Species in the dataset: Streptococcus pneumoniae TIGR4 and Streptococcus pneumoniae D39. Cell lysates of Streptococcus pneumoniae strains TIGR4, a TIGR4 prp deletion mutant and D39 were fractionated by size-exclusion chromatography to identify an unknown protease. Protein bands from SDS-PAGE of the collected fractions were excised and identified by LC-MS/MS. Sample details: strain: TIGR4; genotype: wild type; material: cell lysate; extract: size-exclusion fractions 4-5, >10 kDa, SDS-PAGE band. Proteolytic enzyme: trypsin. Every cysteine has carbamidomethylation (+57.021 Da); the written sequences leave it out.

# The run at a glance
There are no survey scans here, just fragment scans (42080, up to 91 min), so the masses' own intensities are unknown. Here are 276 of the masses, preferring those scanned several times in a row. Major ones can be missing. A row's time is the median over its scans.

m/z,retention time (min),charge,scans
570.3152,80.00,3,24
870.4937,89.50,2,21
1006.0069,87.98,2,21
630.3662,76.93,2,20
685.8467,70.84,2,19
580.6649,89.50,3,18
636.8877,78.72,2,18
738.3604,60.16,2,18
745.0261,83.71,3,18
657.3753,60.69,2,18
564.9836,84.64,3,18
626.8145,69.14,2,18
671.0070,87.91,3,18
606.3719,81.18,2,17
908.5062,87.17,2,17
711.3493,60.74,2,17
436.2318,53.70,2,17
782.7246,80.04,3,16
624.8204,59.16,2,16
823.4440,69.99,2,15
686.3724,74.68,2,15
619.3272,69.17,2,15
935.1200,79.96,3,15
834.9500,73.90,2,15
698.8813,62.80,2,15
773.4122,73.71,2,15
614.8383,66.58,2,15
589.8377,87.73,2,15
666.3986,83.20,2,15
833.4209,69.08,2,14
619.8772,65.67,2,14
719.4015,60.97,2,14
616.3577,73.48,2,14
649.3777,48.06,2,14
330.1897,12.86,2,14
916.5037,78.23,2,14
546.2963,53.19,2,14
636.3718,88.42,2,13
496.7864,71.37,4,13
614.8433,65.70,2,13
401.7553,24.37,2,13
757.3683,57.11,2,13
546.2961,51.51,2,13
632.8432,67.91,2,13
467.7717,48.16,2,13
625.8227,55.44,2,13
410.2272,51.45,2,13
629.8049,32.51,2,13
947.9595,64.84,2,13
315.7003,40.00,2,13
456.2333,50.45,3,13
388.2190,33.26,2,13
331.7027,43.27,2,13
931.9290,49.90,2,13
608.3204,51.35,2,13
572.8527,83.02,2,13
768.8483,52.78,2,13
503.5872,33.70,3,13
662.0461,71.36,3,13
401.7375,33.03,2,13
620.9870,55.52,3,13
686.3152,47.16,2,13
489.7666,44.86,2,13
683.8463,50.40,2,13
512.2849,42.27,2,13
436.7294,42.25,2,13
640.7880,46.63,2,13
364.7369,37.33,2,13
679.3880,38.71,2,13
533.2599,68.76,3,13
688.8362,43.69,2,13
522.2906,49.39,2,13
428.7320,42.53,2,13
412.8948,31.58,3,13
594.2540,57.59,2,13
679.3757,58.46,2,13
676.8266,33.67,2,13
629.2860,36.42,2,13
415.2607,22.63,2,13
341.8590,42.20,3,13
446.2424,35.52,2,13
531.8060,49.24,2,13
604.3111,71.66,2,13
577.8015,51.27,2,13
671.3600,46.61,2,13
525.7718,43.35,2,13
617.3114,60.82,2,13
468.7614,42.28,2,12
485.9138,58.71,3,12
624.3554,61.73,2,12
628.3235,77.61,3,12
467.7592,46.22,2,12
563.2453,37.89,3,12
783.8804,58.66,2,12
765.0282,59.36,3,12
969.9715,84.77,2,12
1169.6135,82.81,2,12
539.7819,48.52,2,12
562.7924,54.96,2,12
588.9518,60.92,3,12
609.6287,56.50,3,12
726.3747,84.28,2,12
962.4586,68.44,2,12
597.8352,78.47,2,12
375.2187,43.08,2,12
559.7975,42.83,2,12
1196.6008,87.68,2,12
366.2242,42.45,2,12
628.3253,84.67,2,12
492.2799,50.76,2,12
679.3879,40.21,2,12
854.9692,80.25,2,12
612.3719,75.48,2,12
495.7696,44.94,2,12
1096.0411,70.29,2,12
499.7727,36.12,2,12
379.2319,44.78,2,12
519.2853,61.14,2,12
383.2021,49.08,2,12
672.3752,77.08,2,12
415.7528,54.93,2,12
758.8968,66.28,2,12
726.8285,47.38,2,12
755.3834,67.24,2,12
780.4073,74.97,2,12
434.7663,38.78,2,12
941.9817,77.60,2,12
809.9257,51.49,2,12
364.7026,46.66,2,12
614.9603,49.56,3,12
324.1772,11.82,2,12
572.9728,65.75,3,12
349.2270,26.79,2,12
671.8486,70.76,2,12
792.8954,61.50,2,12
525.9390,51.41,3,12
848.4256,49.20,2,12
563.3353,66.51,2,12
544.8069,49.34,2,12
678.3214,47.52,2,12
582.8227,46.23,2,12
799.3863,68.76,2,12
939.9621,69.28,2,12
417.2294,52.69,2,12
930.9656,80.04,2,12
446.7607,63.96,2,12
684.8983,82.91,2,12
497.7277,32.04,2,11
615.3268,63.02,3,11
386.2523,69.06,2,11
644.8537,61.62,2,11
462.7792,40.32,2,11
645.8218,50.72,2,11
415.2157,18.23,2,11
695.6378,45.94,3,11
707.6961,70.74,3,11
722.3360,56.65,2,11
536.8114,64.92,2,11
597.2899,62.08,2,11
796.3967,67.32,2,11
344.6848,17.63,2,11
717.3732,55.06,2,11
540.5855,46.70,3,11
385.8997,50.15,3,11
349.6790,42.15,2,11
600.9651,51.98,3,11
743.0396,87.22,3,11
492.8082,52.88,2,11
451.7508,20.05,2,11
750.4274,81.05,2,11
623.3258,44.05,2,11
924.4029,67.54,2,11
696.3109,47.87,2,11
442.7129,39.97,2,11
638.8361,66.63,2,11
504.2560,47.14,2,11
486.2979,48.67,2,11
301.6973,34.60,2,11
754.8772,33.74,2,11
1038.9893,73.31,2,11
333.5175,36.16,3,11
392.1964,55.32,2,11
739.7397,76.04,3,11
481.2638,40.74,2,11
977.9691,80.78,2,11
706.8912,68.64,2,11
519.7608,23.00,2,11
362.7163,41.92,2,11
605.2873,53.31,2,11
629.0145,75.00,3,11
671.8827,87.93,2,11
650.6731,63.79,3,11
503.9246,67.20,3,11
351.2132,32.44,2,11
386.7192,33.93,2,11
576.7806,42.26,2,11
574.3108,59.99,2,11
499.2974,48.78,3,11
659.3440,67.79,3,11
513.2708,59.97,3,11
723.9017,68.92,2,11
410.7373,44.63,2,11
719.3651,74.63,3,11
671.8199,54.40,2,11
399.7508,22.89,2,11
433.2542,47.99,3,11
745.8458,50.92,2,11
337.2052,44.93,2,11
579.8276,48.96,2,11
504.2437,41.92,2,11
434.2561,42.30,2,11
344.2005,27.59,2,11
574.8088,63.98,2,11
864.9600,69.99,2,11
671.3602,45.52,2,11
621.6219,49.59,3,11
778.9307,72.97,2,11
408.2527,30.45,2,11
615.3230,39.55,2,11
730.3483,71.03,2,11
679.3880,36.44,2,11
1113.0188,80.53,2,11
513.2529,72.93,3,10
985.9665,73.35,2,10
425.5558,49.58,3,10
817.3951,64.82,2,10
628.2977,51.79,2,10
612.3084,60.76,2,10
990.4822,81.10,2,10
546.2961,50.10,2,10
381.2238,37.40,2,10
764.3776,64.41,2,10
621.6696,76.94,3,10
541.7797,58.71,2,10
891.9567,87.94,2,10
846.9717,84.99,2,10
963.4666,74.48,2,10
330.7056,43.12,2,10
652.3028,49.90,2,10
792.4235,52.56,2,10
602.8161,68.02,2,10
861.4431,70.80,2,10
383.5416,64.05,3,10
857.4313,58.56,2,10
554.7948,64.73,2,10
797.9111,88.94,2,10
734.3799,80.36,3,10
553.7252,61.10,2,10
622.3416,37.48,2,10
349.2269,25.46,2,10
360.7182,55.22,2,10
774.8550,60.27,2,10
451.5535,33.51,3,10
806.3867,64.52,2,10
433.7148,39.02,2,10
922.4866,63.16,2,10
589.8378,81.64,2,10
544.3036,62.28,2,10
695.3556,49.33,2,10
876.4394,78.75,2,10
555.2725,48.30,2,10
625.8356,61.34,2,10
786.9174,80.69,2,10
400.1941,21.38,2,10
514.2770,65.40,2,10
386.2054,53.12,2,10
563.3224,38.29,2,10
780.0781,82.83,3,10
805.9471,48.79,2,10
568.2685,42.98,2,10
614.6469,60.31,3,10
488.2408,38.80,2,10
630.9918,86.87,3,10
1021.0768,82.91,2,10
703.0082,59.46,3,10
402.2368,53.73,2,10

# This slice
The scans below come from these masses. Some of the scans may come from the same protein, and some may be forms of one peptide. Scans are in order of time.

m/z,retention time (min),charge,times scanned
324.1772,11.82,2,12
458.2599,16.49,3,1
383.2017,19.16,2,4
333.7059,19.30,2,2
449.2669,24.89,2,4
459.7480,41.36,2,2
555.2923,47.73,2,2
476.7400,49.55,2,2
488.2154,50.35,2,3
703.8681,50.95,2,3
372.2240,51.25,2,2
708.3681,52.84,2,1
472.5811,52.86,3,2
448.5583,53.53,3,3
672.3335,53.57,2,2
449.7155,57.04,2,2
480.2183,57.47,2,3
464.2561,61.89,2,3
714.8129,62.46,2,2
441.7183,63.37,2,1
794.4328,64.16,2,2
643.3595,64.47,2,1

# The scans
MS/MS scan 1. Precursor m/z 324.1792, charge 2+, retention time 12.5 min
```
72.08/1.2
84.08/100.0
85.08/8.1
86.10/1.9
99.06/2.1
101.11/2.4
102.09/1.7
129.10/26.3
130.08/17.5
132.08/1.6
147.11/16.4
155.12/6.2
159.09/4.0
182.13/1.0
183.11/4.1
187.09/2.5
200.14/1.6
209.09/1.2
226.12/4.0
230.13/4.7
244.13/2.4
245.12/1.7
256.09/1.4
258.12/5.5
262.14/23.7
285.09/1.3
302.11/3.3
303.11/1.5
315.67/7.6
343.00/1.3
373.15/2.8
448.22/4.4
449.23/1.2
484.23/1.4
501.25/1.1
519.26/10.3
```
Plausible peptides: no reliable match

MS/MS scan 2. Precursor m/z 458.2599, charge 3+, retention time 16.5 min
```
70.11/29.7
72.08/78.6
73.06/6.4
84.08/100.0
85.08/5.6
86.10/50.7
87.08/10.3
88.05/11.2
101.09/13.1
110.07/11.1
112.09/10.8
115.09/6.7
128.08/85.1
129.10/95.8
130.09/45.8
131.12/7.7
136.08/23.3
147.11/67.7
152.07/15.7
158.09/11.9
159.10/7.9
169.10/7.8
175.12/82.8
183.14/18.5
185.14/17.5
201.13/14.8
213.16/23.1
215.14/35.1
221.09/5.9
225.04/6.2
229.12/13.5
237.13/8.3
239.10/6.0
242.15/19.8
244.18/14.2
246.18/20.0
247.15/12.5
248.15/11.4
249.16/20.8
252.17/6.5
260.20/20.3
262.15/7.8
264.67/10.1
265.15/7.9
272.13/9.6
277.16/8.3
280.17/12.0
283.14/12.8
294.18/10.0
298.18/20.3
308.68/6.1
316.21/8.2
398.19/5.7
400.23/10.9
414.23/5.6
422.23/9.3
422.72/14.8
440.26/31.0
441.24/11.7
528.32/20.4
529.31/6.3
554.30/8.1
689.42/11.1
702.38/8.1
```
Plausible peptides: unassigned

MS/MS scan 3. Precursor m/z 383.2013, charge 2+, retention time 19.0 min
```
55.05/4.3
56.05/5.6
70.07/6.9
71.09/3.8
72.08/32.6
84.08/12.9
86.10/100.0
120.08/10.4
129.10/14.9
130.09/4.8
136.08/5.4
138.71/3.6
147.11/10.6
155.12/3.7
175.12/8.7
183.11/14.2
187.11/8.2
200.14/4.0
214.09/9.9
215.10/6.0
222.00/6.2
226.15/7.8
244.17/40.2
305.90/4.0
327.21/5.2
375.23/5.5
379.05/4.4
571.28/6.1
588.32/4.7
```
Plausible peptides: no reliable match

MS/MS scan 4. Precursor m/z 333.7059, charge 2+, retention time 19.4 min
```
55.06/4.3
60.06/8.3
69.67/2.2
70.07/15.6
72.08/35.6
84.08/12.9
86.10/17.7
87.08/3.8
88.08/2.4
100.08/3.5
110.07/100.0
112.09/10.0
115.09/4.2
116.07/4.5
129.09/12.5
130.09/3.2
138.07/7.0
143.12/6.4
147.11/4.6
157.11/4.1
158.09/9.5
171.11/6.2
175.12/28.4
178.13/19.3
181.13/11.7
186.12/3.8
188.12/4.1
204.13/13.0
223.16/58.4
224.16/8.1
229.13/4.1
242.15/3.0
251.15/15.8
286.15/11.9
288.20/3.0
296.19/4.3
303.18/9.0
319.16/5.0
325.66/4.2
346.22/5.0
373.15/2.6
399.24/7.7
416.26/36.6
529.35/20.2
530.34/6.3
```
Plausible peptides: unidentified

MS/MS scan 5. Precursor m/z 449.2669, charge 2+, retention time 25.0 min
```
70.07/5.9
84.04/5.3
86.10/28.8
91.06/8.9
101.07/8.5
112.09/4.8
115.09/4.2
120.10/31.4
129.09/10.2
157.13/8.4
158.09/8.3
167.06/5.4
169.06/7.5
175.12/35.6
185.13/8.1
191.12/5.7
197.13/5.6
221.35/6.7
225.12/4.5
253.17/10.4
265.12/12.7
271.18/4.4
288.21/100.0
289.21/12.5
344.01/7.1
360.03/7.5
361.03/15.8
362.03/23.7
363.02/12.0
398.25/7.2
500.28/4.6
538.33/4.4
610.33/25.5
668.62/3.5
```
Plausible peptides:
* GAIRPDIR [0.90]
Ion assignments:
175.12 y1
288.21 y2
500.28 y4
398.25 b4
610.33 b6
158.09 y1-NH3
271.18 y2-NH3
191.12 b4-NH3++
101.07 a2
157.13 int AI-CO
185.13 int AI
70.07 Imm-P
86.10 Imm-L/I
112.09 Imm-R-NH3

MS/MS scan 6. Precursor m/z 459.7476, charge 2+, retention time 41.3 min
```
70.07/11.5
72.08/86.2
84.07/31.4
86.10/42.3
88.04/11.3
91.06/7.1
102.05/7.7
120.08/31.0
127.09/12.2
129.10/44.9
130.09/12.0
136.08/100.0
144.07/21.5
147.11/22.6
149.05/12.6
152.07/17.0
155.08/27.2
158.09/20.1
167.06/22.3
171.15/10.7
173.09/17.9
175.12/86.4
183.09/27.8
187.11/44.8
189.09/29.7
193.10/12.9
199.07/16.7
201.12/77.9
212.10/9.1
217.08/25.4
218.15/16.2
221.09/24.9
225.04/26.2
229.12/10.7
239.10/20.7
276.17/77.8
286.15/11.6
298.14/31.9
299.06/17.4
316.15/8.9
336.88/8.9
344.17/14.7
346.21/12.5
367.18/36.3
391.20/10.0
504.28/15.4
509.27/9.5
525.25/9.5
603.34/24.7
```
Plausible peptides:
* DTVVLDTR [0.99]
Ion assignments:
175.12 y1
276.17 y2
391.20 y3
504.28 y4
603.34 y5
217.08 b2
316.15 b3
158.09 y1-NH3
199.07 b2-H2O
298.14 b3-H2O
88.04 a1
189.09 a2
72.08 Imm-V
86.10 Imm-L/I

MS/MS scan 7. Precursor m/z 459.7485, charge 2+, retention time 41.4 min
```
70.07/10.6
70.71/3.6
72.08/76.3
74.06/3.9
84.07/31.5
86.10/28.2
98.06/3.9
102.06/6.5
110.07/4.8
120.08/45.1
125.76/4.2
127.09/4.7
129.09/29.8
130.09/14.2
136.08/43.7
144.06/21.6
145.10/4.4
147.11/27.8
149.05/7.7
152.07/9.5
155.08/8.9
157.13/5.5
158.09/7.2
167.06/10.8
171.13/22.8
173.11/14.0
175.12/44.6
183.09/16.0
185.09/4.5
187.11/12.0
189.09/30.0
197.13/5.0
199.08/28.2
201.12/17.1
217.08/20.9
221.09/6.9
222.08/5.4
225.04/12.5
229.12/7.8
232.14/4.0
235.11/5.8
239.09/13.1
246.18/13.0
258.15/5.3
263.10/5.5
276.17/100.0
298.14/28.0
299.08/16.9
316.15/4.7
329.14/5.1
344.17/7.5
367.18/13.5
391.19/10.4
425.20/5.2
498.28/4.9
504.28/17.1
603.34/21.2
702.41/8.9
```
The same precursor as scan 6 and at about the same time. The peaks in common include that scan's b2, b3, y1, y2, y3, y4 and y5.
Plausible peptides:
* DTVVLDTR [0.99]
Ion assignments:
175.12 y1
276.17 y2
391.19 y3
504.28 y4
603.34 y5
702.41 y6
217.08 b2
316.15 b3
158.09 y1-NH3
258.15 y2-H2O
298.14 b3-H2O
189.09 a2
201.12 int TV
72.08 Imm-V
74.06 Imm-T
86.10 Imm-L/I

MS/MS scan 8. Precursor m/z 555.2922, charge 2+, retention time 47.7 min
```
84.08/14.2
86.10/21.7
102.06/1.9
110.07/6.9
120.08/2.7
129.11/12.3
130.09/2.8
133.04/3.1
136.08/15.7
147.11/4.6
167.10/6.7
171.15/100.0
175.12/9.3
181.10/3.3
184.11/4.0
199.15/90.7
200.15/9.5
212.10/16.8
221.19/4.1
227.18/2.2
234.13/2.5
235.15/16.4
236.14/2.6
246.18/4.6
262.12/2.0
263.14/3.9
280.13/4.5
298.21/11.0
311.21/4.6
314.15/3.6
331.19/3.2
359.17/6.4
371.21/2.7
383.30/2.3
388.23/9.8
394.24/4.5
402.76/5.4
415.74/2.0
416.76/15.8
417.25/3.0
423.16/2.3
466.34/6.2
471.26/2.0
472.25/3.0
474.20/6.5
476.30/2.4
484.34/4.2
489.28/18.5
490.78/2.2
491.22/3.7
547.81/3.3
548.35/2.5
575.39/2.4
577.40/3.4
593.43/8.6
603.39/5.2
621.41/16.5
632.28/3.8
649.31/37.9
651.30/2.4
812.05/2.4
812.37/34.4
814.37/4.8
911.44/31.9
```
Plausible peptides:
* VVVYCTGGVR [0.99]
Ion assignments:
175.12 y1
388.23 y4
489.28 y5
649.31 y6
812.37 y7
911.44 y8
298.21 b3
472.25 y5-NH3
632.28 y6-NH3
171.15 a2
235.15 int VY-CO
263.14 int VY
129.11 Imm-R
133.04 Imm-C(cam)
136.08 Imm-Y

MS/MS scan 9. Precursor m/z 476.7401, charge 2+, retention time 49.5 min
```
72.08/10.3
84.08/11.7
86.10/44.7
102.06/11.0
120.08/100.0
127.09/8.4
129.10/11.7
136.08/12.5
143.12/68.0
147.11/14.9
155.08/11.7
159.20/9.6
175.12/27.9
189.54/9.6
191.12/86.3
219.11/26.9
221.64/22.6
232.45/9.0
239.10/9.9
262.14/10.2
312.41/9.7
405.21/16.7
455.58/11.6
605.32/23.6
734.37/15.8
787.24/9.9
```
Plausible peptides:
* AFESLTER [0.98]
Ion assignments:
175.12 y1
405.21 y3
605.32 y5
734.37 y6
219.11 b2
191.12 a2
86.10 Imm-L/I
102.06 Imm-E
120.08 Imm-F

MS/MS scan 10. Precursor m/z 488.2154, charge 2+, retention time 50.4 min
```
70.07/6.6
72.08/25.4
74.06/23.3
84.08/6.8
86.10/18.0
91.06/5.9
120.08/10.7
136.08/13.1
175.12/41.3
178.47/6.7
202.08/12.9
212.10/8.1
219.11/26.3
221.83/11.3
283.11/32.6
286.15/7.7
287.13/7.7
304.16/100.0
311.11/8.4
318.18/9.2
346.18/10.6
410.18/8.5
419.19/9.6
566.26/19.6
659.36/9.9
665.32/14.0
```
Plausible peptides:
* M(+15.99)YVFDER [0.99]
Ion assignments:
175.12 y1
304.16 y2
419.19 y3
566.26 y4
665.32 y5
311.11 b2
410.18 b3
286.15 y2-H2O
287.13 y2-NH3
283.11 a2
72.08 Imm-V
120.08 Imm-F
136.08 Imm-Y

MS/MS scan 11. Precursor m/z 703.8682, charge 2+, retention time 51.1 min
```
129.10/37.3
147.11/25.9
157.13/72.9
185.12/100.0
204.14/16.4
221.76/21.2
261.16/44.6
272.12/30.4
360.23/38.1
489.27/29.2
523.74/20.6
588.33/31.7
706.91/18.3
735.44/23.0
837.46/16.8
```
Plausible peptides:
* IAAGSGNTFVEVNK [0.90]
Ion assignments:
147.11 y1
261.16 y2
360.23 y3
489.27 y4
588.33 y5
129.10 y1-H2O
157.13 a2

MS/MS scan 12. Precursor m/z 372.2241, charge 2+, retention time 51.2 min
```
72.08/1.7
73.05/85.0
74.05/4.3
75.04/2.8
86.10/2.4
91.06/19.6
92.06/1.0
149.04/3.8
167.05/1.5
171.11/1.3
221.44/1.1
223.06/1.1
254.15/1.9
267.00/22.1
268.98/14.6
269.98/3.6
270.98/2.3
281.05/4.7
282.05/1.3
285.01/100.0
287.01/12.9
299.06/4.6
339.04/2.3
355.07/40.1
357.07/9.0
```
Plausible peptides: not identified

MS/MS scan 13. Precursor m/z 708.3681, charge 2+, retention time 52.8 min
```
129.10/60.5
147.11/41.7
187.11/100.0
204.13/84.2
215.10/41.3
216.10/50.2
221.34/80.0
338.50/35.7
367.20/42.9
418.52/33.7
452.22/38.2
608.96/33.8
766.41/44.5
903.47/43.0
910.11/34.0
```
Plausible peptides:
* DVGQLHGGIATYGK [0.90]
Ion assignments:
147.11 y1
204.13 y2
367.20 y3
766.41 y8
903.47 y9
215.10 b2
129.10 y1-H2O
187.11 a2

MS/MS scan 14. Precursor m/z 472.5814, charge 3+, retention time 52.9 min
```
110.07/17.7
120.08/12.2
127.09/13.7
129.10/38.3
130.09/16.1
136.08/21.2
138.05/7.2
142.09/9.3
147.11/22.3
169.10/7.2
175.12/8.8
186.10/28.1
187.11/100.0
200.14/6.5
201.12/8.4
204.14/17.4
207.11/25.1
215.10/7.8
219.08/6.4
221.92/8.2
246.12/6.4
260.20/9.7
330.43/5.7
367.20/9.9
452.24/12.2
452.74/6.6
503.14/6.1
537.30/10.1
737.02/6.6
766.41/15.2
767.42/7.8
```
The same neutral mass as scan 13, at another charge and at about the same time. Recurring here: scan 13's b2, y1, y2, y3 and y8.
Plausible peptides:
* DVGQLHGGIATYGK [0.90]
Ion assignments:
147.11 y1
204.14 y2
367.20 y3
766.41 y8
452.24 y9++
215.10 b2
129.10 y1-H2O
130.09 y1-NH3
187.11 a2
110.07 Imm-H
136.08 Imm-Y

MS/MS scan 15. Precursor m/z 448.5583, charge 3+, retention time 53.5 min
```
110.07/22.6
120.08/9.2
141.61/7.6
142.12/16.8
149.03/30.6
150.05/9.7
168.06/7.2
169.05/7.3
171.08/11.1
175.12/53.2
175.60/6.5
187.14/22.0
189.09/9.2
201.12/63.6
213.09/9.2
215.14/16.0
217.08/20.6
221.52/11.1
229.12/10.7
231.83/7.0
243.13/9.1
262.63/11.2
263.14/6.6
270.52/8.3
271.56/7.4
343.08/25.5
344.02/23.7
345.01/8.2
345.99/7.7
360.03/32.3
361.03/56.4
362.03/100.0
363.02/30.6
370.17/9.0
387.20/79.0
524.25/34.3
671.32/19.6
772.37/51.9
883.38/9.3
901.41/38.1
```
Plausible peptides:
* ITDIETFHPDR [0.99]
Ion assignments:
175.12 y1
387.20 y3
524.25 y4
262.63 y4++
671.32 y5
772.37 y6
901.41 y7
215.14 b2
370.17 y3-NH3
187.14 a2
110.07 Imm-H
120.08 Imm-F

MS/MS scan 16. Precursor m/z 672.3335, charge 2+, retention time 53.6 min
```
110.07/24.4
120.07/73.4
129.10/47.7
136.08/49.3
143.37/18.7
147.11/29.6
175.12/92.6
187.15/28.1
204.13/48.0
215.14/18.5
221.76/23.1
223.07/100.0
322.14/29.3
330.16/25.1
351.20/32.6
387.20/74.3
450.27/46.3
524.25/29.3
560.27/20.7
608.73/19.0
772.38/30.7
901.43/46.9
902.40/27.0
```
Same neutral mass as scan 15, in a different charge state and at about the same time. Shared peaks include that scan's b2, y1, y3, y4, y6 and y7.
Plausible peptides:
* ITDIETFHPDR [0.99]
Ion assignments:
175.12 y1
387.20 y3
524.25 y4
772.38 y6
901.43 y7
215.14 b2
330.16 b3
187.15 a2
110.07 Imm-H

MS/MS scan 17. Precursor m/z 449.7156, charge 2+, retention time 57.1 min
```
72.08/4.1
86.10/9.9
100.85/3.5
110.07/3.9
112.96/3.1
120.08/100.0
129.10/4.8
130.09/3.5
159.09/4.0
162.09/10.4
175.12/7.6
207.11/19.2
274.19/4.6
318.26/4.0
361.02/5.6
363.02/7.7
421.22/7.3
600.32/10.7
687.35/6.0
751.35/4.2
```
Plausible peptides:
* FSGWM(+15.99)VR [0.99]
Ion assignments:
175.12 y1
274.19 y2
421.22 y3
751.35 y6
207.11 a2
72.08 Imm-V
120.08 Imm-F
159.09 Imm-W

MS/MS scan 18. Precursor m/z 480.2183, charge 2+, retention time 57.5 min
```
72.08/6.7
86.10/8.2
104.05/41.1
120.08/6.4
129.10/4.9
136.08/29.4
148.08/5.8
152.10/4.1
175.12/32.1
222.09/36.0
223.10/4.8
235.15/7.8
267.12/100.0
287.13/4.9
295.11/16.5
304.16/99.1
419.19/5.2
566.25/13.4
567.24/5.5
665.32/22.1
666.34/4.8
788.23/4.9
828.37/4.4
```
Relative to scan 10, this peptide measures about 15.99 Da lighter. The peaks in common include scan 10's y1, y2, y3, y4 and y5. Moved by the same mass: that scan's b2 to 295.11.
Plausible peptides:
* MYVFDER [0.99]
Ion assignments:
175.12 y1
304.16 y2
419.19 y3
566.25 y4
665.32 y5
828.37 y6
295.11 b2
287.13 y2-NH3
267.12 a2
72.08 Imm-V
104.05 Imm-M
120.08 Imm-F
136.08 Imm-Y

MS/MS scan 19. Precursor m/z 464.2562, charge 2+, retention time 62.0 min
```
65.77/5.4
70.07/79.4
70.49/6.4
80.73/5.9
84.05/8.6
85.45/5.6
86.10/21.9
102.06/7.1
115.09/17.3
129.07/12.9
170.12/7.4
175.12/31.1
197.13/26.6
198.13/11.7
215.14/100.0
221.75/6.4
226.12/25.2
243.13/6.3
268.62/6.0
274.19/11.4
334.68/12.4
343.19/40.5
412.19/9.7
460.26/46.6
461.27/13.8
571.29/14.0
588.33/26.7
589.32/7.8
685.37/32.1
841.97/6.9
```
Plausible peptides:
* ELPQWVR [0.99]
Ion assignments:
175.12 y1
274.19 y2
460.26 y3
588.33 y4
685.37 y5
343.19 y5++
243.13 b2
571.29 y4-NH3
334.68 y5-NH3++
102.06 a1
215.14 a2
198.13 int PQ-CO
226.12 int PQ
70.07 Imm-P
84.05 Imm-E-H2O
86.10 Imm-L/I

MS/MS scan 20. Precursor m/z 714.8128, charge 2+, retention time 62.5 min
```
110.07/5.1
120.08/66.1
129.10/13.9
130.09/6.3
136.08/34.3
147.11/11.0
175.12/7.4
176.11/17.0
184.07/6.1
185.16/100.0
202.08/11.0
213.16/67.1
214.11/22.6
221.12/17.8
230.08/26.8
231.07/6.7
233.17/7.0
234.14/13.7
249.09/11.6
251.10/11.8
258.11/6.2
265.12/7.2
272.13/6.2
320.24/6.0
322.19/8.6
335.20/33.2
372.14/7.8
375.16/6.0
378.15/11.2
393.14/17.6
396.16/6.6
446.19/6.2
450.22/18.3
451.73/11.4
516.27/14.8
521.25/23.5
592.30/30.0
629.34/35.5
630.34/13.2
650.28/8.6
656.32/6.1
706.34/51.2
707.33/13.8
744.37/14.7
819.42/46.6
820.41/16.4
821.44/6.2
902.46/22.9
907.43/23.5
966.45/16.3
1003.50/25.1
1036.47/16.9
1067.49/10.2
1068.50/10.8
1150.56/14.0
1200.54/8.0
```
Plausible peptides:
* NDYEYDLGHFR [0.99]
Ion assignments:
175.12 y1
322.19 y2
516.27 y4
629.34 y5
744.37 y6
907.43 y7
1036.47 y8
230.08 b2
393.14 b3
202.08 a2
110.07 Imm-H
120.08 Imm-F
136.08 Imm-Y
Further peaks fit a co-eluting peptide: VLFTM(+15.99)INAADTSK, 2+, precursor 713.87. Ions: y1 147.11, b2 213.16, y2 234.14, y4 450.22, y5 521.25, y8 819.42, y9 966.45, y10 1067.49

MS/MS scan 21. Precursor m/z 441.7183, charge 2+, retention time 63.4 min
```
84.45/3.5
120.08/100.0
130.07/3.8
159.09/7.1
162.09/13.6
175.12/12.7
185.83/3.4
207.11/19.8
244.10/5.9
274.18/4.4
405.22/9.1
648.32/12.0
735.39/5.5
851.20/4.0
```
Plausible peptides:
* FSGWMVR [0.90]
Ion assignments:
175.12 y1
405.22 y3
648.32 y5
207.11 a2
120.08 Imm-F
159.09 Imm-W

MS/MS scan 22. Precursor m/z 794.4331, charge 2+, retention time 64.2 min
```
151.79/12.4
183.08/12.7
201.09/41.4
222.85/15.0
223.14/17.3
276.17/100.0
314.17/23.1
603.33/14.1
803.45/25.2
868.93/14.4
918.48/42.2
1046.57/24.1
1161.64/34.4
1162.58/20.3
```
Plausible peptides:
* EALLDKDTVVLDTR [0.90]
Ion assignments:
276.17 y2
803.45 y7
918.48 y8
1046.57 y9
201.09 b2
314.17 b3
183.08 b2-H2O

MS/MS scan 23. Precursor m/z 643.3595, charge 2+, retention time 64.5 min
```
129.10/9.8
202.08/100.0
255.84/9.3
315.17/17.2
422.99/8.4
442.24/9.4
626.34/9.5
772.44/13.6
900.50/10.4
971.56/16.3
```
Plausible peptides:
* SNIAQIEAQALK [0.90]
Ion assignments:
900.50 y8
971.56 y9
202.08 b2
315.17 b3
129.10 y1-H2O
442.24 y8-NH3++

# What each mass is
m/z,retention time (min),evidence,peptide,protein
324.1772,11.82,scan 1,unknown,-
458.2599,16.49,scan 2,unknown,-
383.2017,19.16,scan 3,unknown,-
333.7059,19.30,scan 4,unknown,-
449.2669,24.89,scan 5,GAIRPDIR,trhO
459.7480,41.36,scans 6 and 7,DTVVLDTR,trhO
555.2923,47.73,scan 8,VVVYCTGGVR,trhO
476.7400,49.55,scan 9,AFESLTER,ffh
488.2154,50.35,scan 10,M(+15.99)YVFDER,trhO
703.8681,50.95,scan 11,IAAGSGNTFVEVNK,ffh
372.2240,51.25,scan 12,unknown,-
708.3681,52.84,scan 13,DVGQLHGGIATYGK,trhO
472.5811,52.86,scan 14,DVGQLHGGIATYGK,trhO
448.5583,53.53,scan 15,ITDIETFHPDR,ffh
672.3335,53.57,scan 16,ITDIETFHPDR,ffh
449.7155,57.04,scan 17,FSGWM(+15.99)VR,trhO
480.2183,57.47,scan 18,MYVFDER,trhO
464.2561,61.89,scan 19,ELPQWVR,trhO
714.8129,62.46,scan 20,NDYEYDLGHFR,trhO
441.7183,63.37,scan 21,FSGWMVR,trhO
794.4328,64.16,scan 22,EALLDKDTVVLDTR,trhO
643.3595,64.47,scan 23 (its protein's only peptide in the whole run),SNIAQIEAQALK,Glycosyl hydrolase family 25 (A0A0H2ZPV5) (rests on one peptide)

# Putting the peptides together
- Scans 5, 6, 7, 8, 10, 13, 14, 17, 18, 19, 20, 21 and 22: 9 peptides of tRNA uridine(34) hydroxylase (trhO, Q04MY5). These scans cover residues 127-159, 163-169, 180-189, 193-199, 204-217 and 230-236 of its 328 residues.
- Scans 9, 11, 15 and 16: 3 peptides of Signal recognition particle protein (ffh, A0A0H2ZM11). These scans cover residues 2-9, 280-290 and 402-415 of its 523 residues.